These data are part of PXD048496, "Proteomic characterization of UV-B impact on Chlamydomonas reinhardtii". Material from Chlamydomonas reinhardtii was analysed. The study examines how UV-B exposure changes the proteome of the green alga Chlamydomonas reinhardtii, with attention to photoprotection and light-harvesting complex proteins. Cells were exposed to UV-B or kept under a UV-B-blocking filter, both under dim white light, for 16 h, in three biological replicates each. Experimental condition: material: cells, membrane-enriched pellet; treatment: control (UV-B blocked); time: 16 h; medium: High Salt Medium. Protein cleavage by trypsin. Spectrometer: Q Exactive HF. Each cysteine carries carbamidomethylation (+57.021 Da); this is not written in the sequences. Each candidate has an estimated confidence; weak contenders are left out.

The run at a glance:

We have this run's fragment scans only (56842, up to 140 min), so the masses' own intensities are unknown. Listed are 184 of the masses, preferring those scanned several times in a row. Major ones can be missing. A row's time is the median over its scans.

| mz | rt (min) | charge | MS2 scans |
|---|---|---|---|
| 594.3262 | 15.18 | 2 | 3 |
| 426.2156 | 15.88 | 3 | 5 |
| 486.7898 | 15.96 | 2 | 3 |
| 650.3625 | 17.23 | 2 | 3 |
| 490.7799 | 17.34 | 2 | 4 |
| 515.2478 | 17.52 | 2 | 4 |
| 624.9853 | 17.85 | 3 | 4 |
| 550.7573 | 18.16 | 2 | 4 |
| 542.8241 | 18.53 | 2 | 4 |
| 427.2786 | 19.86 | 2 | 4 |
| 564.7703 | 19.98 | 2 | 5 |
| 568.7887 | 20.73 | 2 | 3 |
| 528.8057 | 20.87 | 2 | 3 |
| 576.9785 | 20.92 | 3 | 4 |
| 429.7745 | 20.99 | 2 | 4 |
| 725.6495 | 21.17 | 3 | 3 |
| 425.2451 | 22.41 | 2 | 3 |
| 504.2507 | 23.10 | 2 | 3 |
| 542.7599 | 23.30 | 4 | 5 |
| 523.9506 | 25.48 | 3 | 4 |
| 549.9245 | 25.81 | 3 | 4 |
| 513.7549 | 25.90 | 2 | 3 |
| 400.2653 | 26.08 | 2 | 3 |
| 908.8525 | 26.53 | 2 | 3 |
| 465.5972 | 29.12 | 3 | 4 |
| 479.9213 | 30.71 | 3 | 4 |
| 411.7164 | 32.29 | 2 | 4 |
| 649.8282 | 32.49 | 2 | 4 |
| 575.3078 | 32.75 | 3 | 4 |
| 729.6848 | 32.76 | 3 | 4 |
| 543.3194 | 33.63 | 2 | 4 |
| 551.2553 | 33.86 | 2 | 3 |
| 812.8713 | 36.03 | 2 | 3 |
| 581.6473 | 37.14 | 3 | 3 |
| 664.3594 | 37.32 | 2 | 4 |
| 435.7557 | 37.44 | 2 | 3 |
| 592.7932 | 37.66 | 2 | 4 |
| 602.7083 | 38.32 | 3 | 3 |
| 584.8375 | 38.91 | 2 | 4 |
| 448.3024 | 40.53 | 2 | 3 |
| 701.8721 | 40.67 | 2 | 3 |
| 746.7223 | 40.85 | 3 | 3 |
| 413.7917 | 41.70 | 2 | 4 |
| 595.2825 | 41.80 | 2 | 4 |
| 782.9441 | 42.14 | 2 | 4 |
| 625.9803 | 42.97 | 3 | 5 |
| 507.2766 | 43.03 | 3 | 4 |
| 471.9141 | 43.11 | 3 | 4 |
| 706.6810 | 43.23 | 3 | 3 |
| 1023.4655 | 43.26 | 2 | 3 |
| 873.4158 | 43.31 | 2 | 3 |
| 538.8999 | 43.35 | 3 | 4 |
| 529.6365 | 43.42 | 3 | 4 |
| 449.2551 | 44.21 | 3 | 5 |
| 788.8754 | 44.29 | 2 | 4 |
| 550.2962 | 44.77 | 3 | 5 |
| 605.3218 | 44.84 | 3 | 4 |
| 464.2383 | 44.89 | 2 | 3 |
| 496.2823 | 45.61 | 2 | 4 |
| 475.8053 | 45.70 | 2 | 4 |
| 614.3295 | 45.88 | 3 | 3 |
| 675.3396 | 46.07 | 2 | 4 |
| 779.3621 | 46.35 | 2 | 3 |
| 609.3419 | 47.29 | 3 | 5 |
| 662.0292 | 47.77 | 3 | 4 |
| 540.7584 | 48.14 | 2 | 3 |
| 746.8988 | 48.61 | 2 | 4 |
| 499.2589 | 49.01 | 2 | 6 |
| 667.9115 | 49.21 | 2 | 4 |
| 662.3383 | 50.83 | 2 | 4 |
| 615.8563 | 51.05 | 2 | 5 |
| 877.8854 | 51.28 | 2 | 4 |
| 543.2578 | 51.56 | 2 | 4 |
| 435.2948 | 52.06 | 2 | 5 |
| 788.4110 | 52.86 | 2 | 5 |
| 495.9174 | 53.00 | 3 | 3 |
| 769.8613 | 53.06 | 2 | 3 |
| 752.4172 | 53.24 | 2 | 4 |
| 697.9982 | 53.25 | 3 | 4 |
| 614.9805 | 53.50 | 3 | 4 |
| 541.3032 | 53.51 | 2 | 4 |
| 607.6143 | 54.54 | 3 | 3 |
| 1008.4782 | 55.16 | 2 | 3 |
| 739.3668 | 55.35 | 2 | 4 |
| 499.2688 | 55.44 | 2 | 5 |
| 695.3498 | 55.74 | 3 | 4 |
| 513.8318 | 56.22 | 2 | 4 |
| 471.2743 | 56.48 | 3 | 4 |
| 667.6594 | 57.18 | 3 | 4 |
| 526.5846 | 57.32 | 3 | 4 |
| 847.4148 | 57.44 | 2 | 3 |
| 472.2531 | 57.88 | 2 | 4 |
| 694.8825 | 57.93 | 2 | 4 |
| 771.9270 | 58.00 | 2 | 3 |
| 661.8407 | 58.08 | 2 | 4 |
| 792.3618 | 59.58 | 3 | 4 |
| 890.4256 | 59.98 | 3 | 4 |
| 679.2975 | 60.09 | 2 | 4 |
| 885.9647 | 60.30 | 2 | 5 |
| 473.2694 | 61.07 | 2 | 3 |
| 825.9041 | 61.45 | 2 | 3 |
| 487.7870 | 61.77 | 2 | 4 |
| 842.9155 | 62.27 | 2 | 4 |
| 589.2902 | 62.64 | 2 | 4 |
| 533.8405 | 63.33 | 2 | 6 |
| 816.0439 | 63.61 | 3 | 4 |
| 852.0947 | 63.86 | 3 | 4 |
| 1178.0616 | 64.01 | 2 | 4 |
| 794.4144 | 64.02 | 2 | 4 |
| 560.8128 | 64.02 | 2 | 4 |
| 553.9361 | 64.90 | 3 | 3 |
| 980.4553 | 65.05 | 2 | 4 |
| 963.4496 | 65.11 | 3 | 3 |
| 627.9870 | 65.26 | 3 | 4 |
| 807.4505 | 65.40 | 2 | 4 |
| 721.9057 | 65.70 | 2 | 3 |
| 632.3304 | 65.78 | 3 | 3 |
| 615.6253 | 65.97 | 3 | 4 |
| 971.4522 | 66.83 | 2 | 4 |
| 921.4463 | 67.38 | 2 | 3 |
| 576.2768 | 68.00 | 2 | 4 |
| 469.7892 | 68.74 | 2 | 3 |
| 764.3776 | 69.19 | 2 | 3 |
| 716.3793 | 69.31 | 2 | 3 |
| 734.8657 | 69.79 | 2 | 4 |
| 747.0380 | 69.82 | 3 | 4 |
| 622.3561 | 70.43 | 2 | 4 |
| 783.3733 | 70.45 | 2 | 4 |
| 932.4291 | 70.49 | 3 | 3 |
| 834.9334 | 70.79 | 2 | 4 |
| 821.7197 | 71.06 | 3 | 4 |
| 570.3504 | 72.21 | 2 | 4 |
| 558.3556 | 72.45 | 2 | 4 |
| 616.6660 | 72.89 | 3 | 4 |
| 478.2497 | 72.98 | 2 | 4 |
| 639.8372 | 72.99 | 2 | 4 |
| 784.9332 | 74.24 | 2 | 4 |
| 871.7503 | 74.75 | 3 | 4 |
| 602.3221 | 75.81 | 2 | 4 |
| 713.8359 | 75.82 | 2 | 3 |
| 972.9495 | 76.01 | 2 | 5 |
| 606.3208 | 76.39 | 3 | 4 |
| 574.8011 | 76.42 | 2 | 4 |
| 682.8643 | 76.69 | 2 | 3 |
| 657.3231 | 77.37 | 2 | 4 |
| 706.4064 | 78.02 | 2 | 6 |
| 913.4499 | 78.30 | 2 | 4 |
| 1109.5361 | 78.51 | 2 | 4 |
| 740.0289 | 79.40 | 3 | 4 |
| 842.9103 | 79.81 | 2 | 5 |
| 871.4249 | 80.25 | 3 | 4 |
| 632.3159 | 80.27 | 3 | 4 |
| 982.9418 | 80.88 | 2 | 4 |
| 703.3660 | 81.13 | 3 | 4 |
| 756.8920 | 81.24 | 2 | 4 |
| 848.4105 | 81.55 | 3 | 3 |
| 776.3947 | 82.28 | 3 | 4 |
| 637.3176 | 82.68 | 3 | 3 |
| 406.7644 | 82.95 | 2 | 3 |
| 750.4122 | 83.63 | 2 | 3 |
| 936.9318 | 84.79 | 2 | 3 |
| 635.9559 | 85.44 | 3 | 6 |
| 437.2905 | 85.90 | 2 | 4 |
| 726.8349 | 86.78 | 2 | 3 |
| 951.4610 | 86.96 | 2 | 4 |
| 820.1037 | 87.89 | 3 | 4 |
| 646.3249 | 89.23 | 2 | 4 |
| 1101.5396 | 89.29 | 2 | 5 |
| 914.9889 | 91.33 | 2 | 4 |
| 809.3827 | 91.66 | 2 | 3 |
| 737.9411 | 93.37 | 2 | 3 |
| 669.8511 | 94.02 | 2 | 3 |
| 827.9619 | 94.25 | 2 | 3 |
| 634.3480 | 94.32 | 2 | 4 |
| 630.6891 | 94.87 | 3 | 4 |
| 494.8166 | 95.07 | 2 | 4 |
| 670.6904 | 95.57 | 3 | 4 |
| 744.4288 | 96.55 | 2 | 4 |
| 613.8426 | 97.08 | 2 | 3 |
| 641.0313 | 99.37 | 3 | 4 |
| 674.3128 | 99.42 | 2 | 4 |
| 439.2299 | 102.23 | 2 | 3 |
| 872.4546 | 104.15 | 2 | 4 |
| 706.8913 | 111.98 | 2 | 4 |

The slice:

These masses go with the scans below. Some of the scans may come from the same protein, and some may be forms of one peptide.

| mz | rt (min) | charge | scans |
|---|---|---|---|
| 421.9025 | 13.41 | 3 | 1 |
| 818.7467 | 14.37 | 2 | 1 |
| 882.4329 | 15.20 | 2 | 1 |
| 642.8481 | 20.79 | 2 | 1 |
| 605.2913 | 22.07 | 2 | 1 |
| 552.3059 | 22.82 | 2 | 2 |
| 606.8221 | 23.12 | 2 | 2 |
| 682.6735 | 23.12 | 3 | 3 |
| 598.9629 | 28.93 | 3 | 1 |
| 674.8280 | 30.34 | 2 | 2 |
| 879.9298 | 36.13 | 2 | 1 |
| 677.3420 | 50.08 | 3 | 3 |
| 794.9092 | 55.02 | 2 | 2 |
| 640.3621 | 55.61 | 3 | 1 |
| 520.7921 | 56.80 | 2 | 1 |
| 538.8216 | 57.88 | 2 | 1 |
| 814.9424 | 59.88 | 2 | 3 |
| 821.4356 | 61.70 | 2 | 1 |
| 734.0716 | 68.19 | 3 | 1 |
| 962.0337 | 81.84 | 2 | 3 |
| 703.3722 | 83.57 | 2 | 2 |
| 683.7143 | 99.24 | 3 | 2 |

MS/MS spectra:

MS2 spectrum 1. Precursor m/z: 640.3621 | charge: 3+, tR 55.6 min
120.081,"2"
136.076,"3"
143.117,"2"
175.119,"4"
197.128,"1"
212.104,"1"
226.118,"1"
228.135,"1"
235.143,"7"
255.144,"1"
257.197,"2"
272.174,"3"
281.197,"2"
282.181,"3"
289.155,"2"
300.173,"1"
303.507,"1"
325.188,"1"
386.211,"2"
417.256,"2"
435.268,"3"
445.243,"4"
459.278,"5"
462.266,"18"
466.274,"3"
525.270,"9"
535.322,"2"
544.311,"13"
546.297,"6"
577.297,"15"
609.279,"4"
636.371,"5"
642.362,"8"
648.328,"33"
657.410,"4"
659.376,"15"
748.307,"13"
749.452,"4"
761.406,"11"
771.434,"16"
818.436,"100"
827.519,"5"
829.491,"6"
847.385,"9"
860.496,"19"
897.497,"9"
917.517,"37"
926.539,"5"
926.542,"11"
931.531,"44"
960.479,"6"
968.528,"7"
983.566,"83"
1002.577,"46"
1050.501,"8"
Suggested sequence: LALHPASGLAAVGLADSSIR
Assignment confidence: confident, 99%
Protein: Small-subunit processome Utp21 domain-containing protein (CHLRE_10g466250v5, A0A2K3DCA0)
Ions assigned: 175.119 -> y1, 228.135 -> internal-AVG, 289.155 -> y5 2+, 417.256 -> b4-H2O, 435.268 -> b4, 445.243 -> y4-NH3, 462.266 -> y4, 466.274 -> b10 2+, 577.297 -> y5, 636.371 -> b14 2+, 648.328 -> y6, 761.406 -> y7, 818.436 -> y8, 860.496 -> b9, 917.517 -> y9, 931.531 -> b10, 1002.577 -> b11

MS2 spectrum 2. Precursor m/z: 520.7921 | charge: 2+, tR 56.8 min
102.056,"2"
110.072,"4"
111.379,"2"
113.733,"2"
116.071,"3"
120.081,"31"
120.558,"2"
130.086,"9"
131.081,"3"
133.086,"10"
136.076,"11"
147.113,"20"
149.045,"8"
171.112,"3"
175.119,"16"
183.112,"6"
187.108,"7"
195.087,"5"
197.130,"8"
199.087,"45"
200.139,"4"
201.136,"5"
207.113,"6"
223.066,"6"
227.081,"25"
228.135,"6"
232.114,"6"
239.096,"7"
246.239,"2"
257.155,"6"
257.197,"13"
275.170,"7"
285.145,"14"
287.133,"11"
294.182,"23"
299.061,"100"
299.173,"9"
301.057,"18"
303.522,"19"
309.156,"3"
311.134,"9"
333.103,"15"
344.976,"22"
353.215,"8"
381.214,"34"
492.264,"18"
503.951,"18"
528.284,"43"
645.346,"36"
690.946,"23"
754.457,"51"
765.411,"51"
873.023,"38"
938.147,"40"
Suggested sequence: TGQLLFSFK
Assignment confidence: confident, 98%
Protein: Small-subunit processome Utp21 domain-containing protein (CHLRE_10g466250v5, A0A2K3DCA0)
Ions assigned: 120.081 -> Imm-F, 130.086 -> y1-NH3, 131.081 -> a2, 147.113 -> y1, 287.133 -> b3, 294.182 -> y2, 299.173 -> internal-GQL, 381.214 -> y3, 528.284 -> y4, 754.457 -> y6

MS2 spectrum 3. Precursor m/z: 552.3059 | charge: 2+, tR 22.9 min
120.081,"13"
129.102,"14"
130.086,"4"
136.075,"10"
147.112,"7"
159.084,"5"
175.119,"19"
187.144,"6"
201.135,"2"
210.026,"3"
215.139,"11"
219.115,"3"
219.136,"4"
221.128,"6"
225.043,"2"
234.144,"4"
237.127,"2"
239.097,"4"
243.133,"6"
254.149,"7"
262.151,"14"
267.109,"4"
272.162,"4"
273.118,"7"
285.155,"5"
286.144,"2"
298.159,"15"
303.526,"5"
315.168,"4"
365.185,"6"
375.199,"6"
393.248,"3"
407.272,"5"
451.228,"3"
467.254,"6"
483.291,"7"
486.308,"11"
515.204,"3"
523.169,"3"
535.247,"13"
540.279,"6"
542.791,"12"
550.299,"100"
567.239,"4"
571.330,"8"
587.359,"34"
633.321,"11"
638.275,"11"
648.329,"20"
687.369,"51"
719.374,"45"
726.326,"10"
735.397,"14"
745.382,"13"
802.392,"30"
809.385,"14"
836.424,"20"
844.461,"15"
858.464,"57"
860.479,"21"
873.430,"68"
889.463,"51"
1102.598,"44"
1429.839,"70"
Suggested sequence: LTGLALSADSR
Assignment confidence: confident, 99%
Protein: Small-subunit processome Utp21 domain-containing protein (CHLRE_10g466250v5, A0A2K3DCA0)
Ions assigned: 175.119 -> y1, 187.144 -> a2, 215.139 -> b2, 254.149 -> b3-H2O, 262.151 -> y2, 272.162 -> b3, 535.247 -> y5, 648.329 -> y6, 719.374 -> y7, 889.463 -> y9

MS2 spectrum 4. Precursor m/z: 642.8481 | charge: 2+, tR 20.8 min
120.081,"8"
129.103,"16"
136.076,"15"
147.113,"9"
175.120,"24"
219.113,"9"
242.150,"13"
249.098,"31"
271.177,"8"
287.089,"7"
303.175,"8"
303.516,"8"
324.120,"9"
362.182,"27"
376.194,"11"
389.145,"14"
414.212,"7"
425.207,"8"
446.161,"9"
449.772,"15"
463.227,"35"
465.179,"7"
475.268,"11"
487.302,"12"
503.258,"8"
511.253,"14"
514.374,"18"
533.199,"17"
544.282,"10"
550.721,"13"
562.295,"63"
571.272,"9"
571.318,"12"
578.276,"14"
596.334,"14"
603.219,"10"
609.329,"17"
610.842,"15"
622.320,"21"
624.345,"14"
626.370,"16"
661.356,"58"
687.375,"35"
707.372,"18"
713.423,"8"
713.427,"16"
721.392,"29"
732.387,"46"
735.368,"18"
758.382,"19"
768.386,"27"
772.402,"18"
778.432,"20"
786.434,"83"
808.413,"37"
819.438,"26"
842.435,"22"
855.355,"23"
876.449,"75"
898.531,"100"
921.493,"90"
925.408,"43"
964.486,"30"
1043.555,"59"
Suggested sequence: LQEQVAEALQR
Assignment confidence: confident, 98%
Protein: RAP domain-containing protein (CHLRE_15g638050v5, A0A2K3CWT5)
Ions assigned: 175.120 -> y1, 242.150 -> b2, 303.175 -> y2, 487.302 -> y4, 687.375 -> y6, 786.434 -> y7, 1043.555 -> y9

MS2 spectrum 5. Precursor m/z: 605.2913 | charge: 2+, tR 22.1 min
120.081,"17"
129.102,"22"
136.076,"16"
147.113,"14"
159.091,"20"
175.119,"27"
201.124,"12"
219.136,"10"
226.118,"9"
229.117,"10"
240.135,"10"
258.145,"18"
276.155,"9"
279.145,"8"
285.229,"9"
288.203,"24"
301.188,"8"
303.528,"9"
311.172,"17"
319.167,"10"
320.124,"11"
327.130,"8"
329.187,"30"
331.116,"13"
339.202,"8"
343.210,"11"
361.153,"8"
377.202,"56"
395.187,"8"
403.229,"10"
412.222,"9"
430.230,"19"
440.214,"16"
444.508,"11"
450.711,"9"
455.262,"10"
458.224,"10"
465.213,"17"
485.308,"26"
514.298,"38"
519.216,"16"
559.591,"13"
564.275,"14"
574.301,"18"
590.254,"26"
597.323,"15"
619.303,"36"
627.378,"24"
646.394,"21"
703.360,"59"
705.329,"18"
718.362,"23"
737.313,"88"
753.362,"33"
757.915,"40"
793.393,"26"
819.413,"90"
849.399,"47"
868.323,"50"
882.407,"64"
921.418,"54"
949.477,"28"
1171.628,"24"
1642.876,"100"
Suggested sequence: FDGATVTDDIR
Assignment confidence: confident, 99%
Protein: USP domain-containing protein (CHLRE_17g721600v5, A0A2K3CQB8)
Ions assigned: 120.081 -> Imm-F, 175.119 -> y1, 288.203 -> y2, 320.124 -> b3, 403.229 -> y3, 619.303 -> y5, 819.413 -> y7

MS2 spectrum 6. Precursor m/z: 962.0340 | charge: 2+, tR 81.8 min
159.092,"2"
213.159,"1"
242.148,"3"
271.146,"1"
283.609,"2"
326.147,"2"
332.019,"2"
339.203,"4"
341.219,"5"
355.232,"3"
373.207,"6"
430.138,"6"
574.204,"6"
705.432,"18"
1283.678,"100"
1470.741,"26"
Suggested sequence: VLAGLWPLQAGEITTPEK
Assignment confidence: possible, 60%
Protein: ABC transporter domain-containing protein (CHLRE_15g637761v5, A0A2K3CWL4), if the peptide is right
Ions assigned: 159.092 -> Imm-W, 213.159 -> b2, 242.148 -> internal-LQ, 339.203 -> internal-PLQ, 341.219 -> b4, 355.232 -> internal-LAGL, 373.207 -> y3, 1283.678 -> y12

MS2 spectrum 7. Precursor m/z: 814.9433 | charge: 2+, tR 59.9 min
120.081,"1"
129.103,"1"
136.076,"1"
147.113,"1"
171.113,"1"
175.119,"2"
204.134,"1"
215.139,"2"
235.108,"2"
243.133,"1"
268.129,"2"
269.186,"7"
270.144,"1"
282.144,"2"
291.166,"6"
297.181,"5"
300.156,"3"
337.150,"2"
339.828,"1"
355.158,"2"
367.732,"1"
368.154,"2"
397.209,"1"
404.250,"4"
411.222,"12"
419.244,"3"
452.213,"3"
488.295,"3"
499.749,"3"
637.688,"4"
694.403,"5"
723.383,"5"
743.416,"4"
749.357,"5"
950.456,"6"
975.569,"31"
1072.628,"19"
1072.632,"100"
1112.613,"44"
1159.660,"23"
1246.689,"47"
Suggested sequence: (+42.01)-AAPTSSPPALFKPFR
Assignment confidence: confident, 99%
Protein: Small-subunit processome Utp21 domain-containing protein (CHLRE_10g466250v5, A0A2K3DCA0)
Ions assigned: 120.081 -> Imm-F, 175.119 -> y1, 270.144 -> internal-APT, 282.144 -> b3, 419.244 -> y3, 452.213 -> b5-H2O, 488.295 -> y8 2+, 694.403 -> y5, 975.569 -> y8, 1072.632 -> y9, 1159.660 -> y10, 1246.689 -> y11

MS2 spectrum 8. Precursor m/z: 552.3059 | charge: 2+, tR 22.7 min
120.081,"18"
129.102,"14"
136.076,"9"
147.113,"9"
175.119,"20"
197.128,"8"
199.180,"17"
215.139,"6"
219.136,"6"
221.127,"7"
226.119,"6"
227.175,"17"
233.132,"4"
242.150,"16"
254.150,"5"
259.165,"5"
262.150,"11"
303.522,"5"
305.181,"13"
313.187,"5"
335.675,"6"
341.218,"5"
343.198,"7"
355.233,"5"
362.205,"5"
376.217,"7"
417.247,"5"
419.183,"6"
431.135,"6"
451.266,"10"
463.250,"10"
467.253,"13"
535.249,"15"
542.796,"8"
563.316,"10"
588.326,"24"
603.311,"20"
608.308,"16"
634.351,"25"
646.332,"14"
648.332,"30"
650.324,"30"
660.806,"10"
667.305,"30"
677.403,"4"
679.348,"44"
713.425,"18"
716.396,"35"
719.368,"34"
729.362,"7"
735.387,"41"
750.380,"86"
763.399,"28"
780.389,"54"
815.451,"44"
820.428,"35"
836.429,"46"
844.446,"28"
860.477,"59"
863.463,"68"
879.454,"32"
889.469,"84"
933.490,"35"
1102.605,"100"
Same precursor as scan 3 and at about the same time. Recurring here: that scan's b2, y1, y2, y5, y6, y7 and y9.
Suggested sequence: LTGLALSADSR
Assignment confidence: confident, 99%
Protein: Small-subunit processome Utp21 domain-containing protein (CHLRE_10g466250v5, A0A2K3DCA0)
Ions assigned: 175.119 -> y1, 197.128 -> b2-H2O, 215.139 -> b2, 254.150 -> b3-H2O, 262.150 -> y2, 535.249 -> y5, 648.332 -> y6, 719.368 -> y7, 889.469 -> y9
Probable second peptide in the scan: AAVLAAMTATGK, charge 2, m/z 552.81; its peaks: 147.113 -> y1, 242.150 -> b3, 305.181 -> y3, 355.233 -> b4, 376.217 -> y4, 608.308 -> y6, 679.348 -> y7, 750.380 -> y8, 863.463 -> y9

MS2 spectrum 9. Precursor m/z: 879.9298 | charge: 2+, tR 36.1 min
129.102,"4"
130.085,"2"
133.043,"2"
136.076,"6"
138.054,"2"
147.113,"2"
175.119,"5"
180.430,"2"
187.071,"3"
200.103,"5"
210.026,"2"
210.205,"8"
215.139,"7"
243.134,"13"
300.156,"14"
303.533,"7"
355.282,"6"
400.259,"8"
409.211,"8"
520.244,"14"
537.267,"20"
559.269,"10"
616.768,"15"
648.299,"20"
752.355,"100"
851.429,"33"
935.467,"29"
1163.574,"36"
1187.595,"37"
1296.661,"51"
Suggested sequence: IEGYSGSTLVSQQFDK
Assignment confidence: confident, 99%
Protein: ABC transporter domain-containing protein (CHLRE_15g637761v5, A0A2K3CWL4)
Ions assigned: 129.102 -> y1-H2O, 130.085 -> y1-NH3, 136.076 -> Imm-Y, 147.113 -> y1, 187.071 -> internal-EG, 215.139 -> a2, 243.134 -> b2, 300.156 -> b3, 409.211 -> y3, 520.244 -> y4-NH3, 537.267 -> y4, 648.299 -> y5-NH3, 752.355 -> y6, 851.429 -> y7

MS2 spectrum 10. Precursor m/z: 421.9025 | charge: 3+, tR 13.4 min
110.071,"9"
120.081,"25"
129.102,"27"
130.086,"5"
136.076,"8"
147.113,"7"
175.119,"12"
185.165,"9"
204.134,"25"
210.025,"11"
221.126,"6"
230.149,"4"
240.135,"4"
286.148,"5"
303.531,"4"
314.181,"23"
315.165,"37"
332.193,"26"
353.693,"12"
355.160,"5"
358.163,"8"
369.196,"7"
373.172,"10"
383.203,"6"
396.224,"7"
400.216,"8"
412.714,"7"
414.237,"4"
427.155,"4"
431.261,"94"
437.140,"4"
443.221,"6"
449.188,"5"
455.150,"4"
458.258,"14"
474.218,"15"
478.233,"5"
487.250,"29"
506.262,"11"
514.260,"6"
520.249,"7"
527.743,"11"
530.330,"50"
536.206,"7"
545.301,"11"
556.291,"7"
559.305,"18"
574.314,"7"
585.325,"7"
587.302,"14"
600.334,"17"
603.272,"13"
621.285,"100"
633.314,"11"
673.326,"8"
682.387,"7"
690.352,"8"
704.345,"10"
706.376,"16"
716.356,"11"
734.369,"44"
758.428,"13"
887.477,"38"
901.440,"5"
Suggested sequence: FTKEDIVVQGK
Assignment confidence: confident, 99%
Protein: Uncharacterized protein (CHLRE_05g244950v5, A8I5F7)
Ions assigned: 120.081 -> Imm-F, 129.102 -> y1-H2O, 130.086 -> y1-NH3, 147.113 -> y1, 204.134 -> y2, 221.126 -> a2, 230.149 -> internal-TK, 314.181 -> y3-H2O, 315.165 -> y3-NH3, 332.193 -> y3, 355.160 -> internal-KED-H2O, 358.163 -> internal-EDI, 373.172 -> internal-KED, 414.237 -> y4-NH3, 431.261 -> y4, 474.218 -> internal-TKED, 506.262 -> b4, 530.330 -> y5, 559.305 -> b10 2+, 603.272 -> b5-H2O, 621.285 -> b5, 706.376 -> a6, 716.356 -> b6-H2O, 734.369 -> b6, 758.428 -> y7, 887.477 -> y8

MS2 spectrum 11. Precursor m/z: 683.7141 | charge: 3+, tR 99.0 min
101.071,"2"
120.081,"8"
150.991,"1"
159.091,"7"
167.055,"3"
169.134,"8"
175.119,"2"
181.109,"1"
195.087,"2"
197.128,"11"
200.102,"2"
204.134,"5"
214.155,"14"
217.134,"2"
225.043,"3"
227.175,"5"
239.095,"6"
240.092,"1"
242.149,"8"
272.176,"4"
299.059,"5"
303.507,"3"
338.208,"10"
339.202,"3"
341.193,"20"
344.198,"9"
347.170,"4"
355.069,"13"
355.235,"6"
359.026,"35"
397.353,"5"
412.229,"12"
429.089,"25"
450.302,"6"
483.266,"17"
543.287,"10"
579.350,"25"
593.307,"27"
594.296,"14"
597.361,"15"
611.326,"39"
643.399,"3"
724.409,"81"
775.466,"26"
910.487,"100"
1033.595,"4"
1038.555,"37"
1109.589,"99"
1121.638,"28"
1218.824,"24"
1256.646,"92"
Suggested sequence: QILIEPVFAQWIQAAHGK
Assignment confidence: confident, 99%
Protein: Photosystem I P700 chlorophyll a apoprotein A2 (psaB, P09144)
Ions assigned: 101.071 -> a1, 120.081 -> Imm-F, 159.091 -> Imm-W, 169.134 -> internal-PV-CO, 195.087 -> internal-HG, 197.128 -> internal-PV, 200.102 -> internal-AQ, 204.134 -> y2, 214.155 -> a2, 227.175 -> internal-IL, 242.149 -> b2, 338.208 -> b3-NH3, 341.193 -> y3, 344.198 -> internal-PVF, 347.170 -> internal-FAQ, 355.235 -> b3, 412.229 -> y4, 450.302 -> b4-H2O, 483.266 -> y5, 579.350 -> b5-H2O, 594.296 -> y6-NH3, 597.361 -> b5, 611.326 -> y6, 724.409 -> y7, 775.466 -> b7-H2O, 910.487 -> y8, 1038.555 -> y9, 1109.589 -> y10, 1121.638 -> b10-H2O, 1256.646 -> y11

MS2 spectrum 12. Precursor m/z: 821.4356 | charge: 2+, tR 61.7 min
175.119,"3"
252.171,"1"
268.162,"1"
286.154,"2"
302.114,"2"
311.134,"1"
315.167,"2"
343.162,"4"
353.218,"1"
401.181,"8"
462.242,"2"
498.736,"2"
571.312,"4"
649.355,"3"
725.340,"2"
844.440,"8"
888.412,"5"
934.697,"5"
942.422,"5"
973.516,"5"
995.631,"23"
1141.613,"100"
Suggested sequence: VWDVPAGQCLQVLR with an M+1 precursor
Assignment confidence: probable, 85%
Protein: Small-subunit processome Utp21 domain-containing protein (CHLRE_10g466250v5, A0A2K3DCA0)
Ions assigned: 175.119 -> y1, 268.162 -> internal-VPA, 286.154 -> b2, 302.114 -> internal-WD, 401.181 -> b3, 571.312 -> y10 2+, 973.516 -> y8, 1141.613 -> y10

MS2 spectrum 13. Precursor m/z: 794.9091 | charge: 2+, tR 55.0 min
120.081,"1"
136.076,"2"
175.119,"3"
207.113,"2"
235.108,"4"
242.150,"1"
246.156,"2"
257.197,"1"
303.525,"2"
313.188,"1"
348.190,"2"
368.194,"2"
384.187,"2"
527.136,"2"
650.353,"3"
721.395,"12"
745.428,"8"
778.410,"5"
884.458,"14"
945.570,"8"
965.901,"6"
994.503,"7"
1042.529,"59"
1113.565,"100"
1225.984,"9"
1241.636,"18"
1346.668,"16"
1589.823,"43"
Suggested sequence: YALQAGTYASLGFAR
Assignment confidence: confident, 99%
Protein: Uncharacterized protein (CHLRE_05g244950v5, A8I5F7)
Ions assigned: 120.081 -> Imm-F, 136.076 -> Imm-Y, 175.119 -> y1, 207.113 -> a2, 235.108 -> b2, 242.150 -> internal-LQ, 246.156 -> y2, 313.188 -> internal-ALQ, 348.190 -> b3, 650.353 -> y6, 721.395 -> y7, 884.458 -> y8, 1042.529 -> y10, 1113.565 -> y11, 1241.636 -> y12

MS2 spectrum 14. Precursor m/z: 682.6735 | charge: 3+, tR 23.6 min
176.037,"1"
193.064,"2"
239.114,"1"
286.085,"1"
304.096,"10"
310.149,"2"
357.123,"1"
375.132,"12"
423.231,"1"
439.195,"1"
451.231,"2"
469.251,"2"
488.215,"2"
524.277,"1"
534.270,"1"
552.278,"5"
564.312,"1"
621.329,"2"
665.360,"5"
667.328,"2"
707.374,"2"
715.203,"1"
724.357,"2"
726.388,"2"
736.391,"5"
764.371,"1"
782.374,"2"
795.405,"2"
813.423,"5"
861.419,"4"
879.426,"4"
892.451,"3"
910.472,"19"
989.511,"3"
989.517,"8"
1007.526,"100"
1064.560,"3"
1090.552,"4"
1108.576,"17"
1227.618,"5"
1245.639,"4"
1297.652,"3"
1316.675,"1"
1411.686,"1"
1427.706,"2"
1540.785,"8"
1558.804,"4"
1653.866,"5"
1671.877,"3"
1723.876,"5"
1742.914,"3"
Suggested sequence: (+27.99)-M(+15.99)QAILEAHTPPSGSLGAGHK
Assignment confidence: probable, 90%
Protein: Photosystem I P700 chlorophyll a apoprotein A2 (psaB, P09144)
Ions assigned: 176.037 -> b1, 239.114 -> internal-HT, 286.085 -> b2-H2O, 304.096 -> b2, 310.149 -> internal-AHT, 357.123 -> b3-H2O, 375.132 -> b3, 439.195 -> internal-EAHT, 451.231 -> internal-LEAH, 469.251 -> y5, 488.215 -> b4, 726.388 -> y8, 795.405 -> y9-H2O, 813.423 -> y9, 910.472 -> y10, 989.517 -> y11-H2O, 1007.526 -> y11, 1090.552 -> y12-H2O, 1108.576 -> y12, 1227.618 -> y13-H2O, 1245.639 -> y13, 1316.675 -> y14, 1427.706 -> y15-H2O, 1540.785 -> y16-H2O, 1558.804 -> y16, 1653.866 -> y17-H2O, 1671.877 -> y17, 1742.914 -> y18

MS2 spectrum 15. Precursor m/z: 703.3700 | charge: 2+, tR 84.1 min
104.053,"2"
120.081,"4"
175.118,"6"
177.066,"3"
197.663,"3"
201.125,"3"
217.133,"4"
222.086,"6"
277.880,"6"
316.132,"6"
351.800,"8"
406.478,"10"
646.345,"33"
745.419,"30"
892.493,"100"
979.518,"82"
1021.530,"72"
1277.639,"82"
Suggested sequence: AAIEEFVSALEAR
Assignment confidence: probable, 90%
Protein: LysM domain-containing protein (CHLRE_14g611700v5, A0A2K3CXE1)
Ions assigned: 120.081 -> Imm-F, 175.118 -> y1, 646.345 -> y6, 745.419 -> y7, 892.493 -> y8, 1021.530 -> y9

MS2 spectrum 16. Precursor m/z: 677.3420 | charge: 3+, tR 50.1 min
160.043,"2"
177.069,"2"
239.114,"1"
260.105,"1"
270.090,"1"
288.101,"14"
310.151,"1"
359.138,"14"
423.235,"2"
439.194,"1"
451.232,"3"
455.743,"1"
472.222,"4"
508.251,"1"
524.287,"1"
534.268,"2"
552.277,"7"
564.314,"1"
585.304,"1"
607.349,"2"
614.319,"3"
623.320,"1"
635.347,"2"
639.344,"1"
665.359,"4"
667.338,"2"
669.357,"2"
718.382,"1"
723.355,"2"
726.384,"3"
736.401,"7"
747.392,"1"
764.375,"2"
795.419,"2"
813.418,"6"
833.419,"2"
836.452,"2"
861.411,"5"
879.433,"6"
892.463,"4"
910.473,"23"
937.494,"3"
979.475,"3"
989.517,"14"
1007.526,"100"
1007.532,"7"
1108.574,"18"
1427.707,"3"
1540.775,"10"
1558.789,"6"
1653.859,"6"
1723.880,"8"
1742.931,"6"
Compared with scan 14, the neutral mass is about 15.99 Da lighter. The peaks in common include scan 14's y8, y9, y10, y11, y12, y16 and y18. Shifted by that mass: scan 14's b1 to 160.043, b2 to 288.101, b3 to 359.138, b4 to 472.222.
Suggested sequence: (+27.99)-MQAILEAHTPPSGSLGAGHK
Assignment confidence: probable, 90%
Protein: Photosystem I P700 chlorophyll a apoprotein A2 (psaB, P09144)
Ions assigned: 160.043 -> b1, 239.114 -> internal-HT, 260.105 -> a2, 270.090 -> b2-H2O, 288.101 -> b2, 310.151 -> internal-AHT, 359.138 -> b3, 439.194 -> internal-EAHT, 451.232 -> internal-LEAH, 455.743 -> y10 2+, 472.222 -> b4, 585.304 -> b5, 614.319 -> y13-H2O 2+, 623.320 -> y13 2+, 669.357 -> y7, 723.355 -> y15 2+, 726.384 -> y8, 795.419 -> y9-H2O, 813.418 -> y9, 836.452 -> y17 2+, 892.463 -> y10-H2O, 910.473 -> y10, 989.517 -> y11-H2O, 1007.526 -> y11, 1108.574 -> y12, 1427.707 -> y15-H2O, 1540.775 -> y16-H2O, 1558.789 -> y16, 1653.859 -> y17-H2O, 1742.931 -> y18

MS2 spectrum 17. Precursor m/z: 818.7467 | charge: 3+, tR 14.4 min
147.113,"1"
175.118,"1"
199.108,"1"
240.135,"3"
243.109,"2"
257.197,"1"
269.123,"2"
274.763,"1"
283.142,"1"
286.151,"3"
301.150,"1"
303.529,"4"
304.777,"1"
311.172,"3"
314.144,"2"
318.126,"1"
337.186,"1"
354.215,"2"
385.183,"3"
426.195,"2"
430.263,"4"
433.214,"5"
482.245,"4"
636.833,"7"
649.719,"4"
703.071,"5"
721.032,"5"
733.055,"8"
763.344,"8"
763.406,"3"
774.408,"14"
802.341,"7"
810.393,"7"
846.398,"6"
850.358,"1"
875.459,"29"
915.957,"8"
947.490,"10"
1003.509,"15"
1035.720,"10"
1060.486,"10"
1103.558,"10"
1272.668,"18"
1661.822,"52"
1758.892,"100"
Suggested sequence: APAPAAAAAAQQQQQRRDASSGM(+15.99)R
Assignment confidence: possible, 55%
Ions assigned: 175.118 -> y1, 240.135 -> b3, 337.186 -> b4, 763.406 -> b10, 846.398 -> y14 2+, 915.957 -> b18 2+

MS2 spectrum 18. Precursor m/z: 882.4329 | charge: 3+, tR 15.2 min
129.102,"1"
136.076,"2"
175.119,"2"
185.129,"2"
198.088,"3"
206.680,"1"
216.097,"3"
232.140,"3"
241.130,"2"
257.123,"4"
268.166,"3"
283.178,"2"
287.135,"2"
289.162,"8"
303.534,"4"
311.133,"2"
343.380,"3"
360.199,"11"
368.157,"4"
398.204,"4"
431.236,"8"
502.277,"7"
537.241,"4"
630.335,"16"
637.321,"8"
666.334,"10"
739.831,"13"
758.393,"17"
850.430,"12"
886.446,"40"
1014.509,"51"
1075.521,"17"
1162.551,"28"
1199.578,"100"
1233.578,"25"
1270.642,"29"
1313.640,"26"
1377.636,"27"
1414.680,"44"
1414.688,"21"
Suggested sequence: GAYYAGPKPADAAAAAGQQQQQAAAGGR
Assignment confidence: confident, 99%
Protein: Small-subunit processome Utp21 domain-containing protein (CHLRE_10g466250v5, A0A2K3DCA0)
Ions assigned: 136.076 -> Imm-Y, 175.119 -> y1, 232.140 -> y2, 257.123 -> internal-QQ, 283.178 -> internal-GPK, 289.162 -> y3, 360.199 -> y4, 431.236 -> y5, 502.277 -> y6, 630.335 -> y7, 758.393 -> y8, 886.446 -> y9, 1014.509 -> y10, 1162.551 -> b12, 1199.578 -> y12, 1233.578 -> b13, 1270.642 -> y13

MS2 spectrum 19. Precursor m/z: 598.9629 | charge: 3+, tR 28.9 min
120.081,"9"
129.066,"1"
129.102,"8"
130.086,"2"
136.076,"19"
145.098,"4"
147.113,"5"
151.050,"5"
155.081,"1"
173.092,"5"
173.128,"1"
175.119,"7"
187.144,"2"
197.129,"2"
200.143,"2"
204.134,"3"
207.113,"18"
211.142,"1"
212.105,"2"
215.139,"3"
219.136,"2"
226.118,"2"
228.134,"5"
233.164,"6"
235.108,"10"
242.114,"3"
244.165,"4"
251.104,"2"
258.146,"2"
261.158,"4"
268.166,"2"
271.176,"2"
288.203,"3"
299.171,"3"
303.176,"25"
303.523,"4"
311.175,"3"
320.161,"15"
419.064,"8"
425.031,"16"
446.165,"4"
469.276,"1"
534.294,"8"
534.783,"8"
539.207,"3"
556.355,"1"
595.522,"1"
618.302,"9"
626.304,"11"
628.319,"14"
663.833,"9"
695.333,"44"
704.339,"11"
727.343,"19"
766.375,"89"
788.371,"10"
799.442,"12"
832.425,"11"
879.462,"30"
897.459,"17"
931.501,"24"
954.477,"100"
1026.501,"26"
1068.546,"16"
Suggested sequence: AYYAASTLGGLTHADQR
Assignment confidence: confident, 99%
Protein: ABC transporter domain-containing protein (CHLRE_15g637761v5, A0A2K3CWL4)
Ions assigned: 136.076 -> Imm-Y, 175.119 -> y1, 207.113 -> a2, 228.134 -> internal-LGG, 235.108 -> b2, 303.176 -> y2, 626.304 -> y5, 628.319 -> y12 2+, 663.833 -> y13 2+, 727.343 -> y6, 897.459 -> y8, 954.477 -> y9, 1068.546 -> b11
Probable second peptide in the scan: TAFIAGYGDVGK, charge 2, m/z 599.81; its peaks: 147.113 -> y1, 173.092 -> b2, 204.134 -> y2, 320.161 -> b3, 695.333 -> y7, 766.375 -> y8, 879.462 -> y9

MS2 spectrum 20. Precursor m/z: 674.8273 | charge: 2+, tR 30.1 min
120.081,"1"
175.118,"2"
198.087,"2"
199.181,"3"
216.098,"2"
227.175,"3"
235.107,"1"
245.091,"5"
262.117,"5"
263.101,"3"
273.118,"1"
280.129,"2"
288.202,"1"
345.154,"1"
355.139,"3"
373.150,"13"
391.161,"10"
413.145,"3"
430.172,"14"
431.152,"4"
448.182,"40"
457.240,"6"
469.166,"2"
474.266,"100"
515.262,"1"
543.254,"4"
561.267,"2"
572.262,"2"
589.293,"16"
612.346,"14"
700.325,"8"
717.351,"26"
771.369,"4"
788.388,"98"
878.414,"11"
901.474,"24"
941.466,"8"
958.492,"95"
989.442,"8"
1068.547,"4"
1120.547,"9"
Suggested sequence: (+27.99)-FSQGLAQDPTTR
Assignment confidence: probable, 85%
Protein: Photosystem I P700 chlorophyll a apoprotein A2 (psaB, P09144)
Ions assigned: 120.081 -> Imm-F, 175.118 -> y1, 198.087 -> internal-SQ-H2O, 216.098 -> internal-SQ, 235.107 -> a2, 245.091 -> b2-H2O, 263.101 -> b2, 273.118 -> internal-SQG, 373.150 -> b3-H2O, 391.161 -> b3, 430.172 -> b4-H2O, 431.152 -> b4-NH3, 448.182 -> b4, 457.240 -> y4-NH3, 474.266 -> y4, 543.254 -> b5-H2O, 561.267 -> b5, 572.262 -> y5-NH3, 589.293 -> y5, 700.325 -> y6-NH3, 717.351 -> y6, 771.369 -> y7-NH3, 788.388 -> y7, 901.474 -> y8, 941.466 -> y9-NH3, 958.492 -> y9, 1068.547 -> y10-H2O

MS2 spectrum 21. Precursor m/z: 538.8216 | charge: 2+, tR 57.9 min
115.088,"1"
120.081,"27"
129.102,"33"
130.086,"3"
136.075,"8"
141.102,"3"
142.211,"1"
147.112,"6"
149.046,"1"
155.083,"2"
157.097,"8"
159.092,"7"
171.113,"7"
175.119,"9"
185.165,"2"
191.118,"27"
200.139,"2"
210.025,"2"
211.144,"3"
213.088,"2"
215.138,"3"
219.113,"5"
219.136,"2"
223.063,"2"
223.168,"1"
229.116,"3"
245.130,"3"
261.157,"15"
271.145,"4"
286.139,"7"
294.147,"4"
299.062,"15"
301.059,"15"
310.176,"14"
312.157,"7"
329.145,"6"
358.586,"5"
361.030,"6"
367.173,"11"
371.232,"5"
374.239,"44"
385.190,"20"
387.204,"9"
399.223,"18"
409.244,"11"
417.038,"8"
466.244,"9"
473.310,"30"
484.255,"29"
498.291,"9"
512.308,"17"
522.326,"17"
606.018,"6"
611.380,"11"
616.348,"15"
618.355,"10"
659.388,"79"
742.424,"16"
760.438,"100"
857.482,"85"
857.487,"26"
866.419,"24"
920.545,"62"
Suggested sequence: GVGDLILVYK
Assignment confidence: confident, 99%
Protein: ABC transporter domain-containing protein (CHLRE_15g637761v5, A0A2K3CWL4)
Ions assigned: 129.102 -> a2, 130.086 -> y1-NH3, 136.075 -> Imm-Y, 147.112 -> y1, 157.097 -> b2, 310.176 -> y2, 329.145 -> b4, 409.244 -> y3, 522.326 -> y4, 920.545 -> y8
Probable second peptide in the scan: AFPTWVIGGK, charge 2, m/z 538.30; its peaks: 219.113 -> b2, 261.157 -> y3, 374.239 -> y4, 473.310 -> y5, 659.388 -> y6, 760.438 -> y7, 857.487 -> y8

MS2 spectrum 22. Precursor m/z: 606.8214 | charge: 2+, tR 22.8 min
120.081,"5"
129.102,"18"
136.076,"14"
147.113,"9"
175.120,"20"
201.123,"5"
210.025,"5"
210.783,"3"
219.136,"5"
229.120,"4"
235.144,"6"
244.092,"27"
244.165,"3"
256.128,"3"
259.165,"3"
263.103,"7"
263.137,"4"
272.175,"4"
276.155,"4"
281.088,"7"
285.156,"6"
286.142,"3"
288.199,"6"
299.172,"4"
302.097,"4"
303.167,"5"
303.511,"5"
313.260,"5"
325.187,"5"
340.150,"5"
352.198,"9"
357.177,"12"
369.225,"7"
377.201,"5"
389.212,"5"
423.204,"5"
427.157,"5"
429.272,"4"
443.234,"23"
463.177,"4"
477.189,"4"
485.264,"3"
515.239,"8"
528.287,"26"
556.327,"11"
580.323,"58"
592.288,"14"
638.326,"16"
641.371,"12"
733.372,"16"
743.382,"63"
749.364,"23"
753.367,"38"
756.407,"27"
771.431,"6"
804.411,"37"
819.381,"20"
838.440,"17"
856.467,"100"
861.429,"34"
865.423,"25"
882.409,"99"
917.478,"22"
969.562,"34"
Suggested sequence: DQILYPNPPR
Assignment confidence: confident, 99%
Protein: ABC transporter domain-containing protein (CHLRE_15g637761v5, A0A2K3CWL4)
Ions assigned: 136.076 -> Imm-Y, 175.120 -> y1, 244.092 -> b2, 272.175 -> y2, 340.150 -> b3-NH3, 352.198 -> y3-NH3, 357.177 -> b3, 369.225 -> y3, 580.323 -> y5, 743.382 -> y6, 856.467 -> y7, 969.562 -> y8

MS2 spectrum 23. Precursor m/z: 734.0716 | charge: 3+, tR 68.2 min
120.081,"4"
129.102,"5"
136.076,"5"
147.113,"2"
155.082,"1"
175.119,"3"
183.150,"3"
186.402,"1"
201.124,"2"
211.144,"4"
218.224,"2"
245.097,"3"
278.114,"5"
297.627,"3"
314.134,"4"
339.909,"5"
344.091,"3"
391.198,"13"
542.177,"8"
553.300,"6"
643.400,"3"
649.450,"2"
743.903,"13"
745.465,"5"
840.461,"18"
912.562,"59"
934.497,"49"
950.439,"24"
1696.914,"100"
Suggested sequence: LYNLPLSDDEKGQAIAILAR
Assignment confidence: probable, 90%
Protein: Uncharacterized protein (CHLRE_12g499150v5, A0A2K3D3C9)
Ions assigned: 136.076 -> Imm-Y, 175.119 -> y1, 183.150 -> internal-LP-CO, 201.124 -> internal-LS, 211.144 -> internal-LP, 278.114 -> internal-YN, 391.198 -> b3, 743.903 -> y14 2+, 912.562 -> y9, 1696.914 -> y16

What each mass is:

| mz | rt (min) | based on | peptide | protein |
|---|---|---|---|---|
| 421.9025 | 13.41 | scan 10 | FTKEDIVVQGK | Uncharacterized protein (A8I5F7) |
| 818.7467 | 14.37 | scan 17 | APAPAAAAAAQQQQQRRDASSGM(+15.99)R (uncertain) | - |
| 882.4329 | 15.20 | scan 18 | GAYYAGPKPADAAAAAGQQQQQAAAGGR | Small-subunit processome Utp21 domain-containing protein (A0A2K3DCA0) |
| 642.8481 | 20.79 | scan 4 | LQEQVAEALQR | RAP domain-containing protein (A0A2K3CWT5) |
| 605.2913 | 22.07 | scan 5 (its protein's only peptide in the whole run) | FDGATVTDDIR | USP domain-containing protein (A0A2K3CQB8) (rests on one peptide) |
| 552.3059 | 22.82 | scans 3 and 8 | LTGLALSADSR | Small-subunit processome Utp21 domain-containing protein (A0A2K3DCA0) |
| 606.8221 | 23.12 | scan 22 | DQILYPNPPR | ABC transporter domain-containing protein (A0A2K3CWL4) |
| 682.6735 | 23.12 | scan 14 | (+27.99)-M(+15.99)QAILEAHTPPSGSLGAGHK | psaB |
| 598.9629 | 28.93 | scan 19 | AYYAASTLGGLTHADQR | ABC transporter domain-containing protein (A0A2K3CWL4) |
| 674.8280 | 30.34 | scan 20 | (+27.99)-FSQGLAQDPTTR | psaB |
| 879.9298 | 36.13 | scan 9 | IEGYSGSTLVSQQFDK | ABC transporter domain-containing protein (A0A2K3CWL4) |
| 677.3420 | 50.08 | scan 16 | (+27.99)-MQAILEAHTPPSGSLGAGHK | psaB |
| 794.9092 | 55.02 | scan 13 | YALQAGTYASLGFAR | Uncharacterized protein (A8I5F7) |
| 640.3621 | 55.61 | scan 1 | LALHPASGLAAVGLADSSIR | Small-subunit processome Utp21 domain-containing protein (A0A2K3DCA0) |
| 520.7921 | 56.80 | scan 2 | TGQLLFSFK | Small-subunit processome Utp21 domain-containing protein (A0A2K3DCA0) |
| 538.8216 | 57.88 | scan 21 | GVGDLILVYK | ABC transporter domain-containing protein (A0A2K3CWL4) |
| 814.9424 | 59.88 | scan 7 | (+42.01)-AAPTSSPPALFKPFR | Small-subunit processome Utp21 domain-containing protein (A0A2K3DCA0) |
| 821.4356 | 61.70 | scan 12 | VWDVPAGQCLQVLR with an M+1 precursor | Small-subunit processome Utp21 domain-containing protein (A0A2K3DCA0) |
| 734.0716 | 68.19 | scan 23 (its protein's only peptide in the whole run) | LYNLPLSDDEKGQAIAILAR | Uncharacterized protein (A0A2K3D3C9) (rests on one peptide) |
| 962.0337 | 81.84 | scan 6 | VLAGLWPLQAGEITTPEK (uncertain) | ABC transporter domain-containing protein (A0A2K3CWL4), if the peptide is right |
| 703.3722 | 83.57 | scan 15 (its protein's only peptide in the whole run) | AAIEEFVSALEAR | LysM domain-containing protein (A0A2K3CXE1) (rests on one peptide) |
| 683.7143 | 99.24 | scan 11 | QILIEPVFAQWIQAAHGK | psaB |

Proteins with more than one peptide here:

- Scans 1, 2, 3, 7, 8, 12 and 18: 6 peptides of Small-subunit processome Utp21 domain-containing protein (CHLRE_10g466250v5, A0A2K3DCA0). These scans cover residues 2-16, 187-195, 508-535, 599-618, 640-650 and 663-676 of its 1088 residues.
- Scans 9, 19, 21 and 22: 4 peptides of ABC transporter domain-containing protein (CHLRE_15g637761v5, A0A2K3CWL4). These scans cover residues 121-136, 186-202, 408-417 and 571-580 of its 786 residues. Scan 6 may belong here too.
- Scans 10 and 13: 2 peptides of Uncharacterized protein (CHLRE_05g244950v5, A8I5F7). These scans cover residues 50-60 and 164-178 of its 226 residues.
- Scans 11, 14, 16 and 20: 3 peptides of Photosystem I P700 chlorophyll a apoprotein A2 (psaB, P09144). These scans cover residues 9-20, 302-321 and 453-470 of its 735 residues.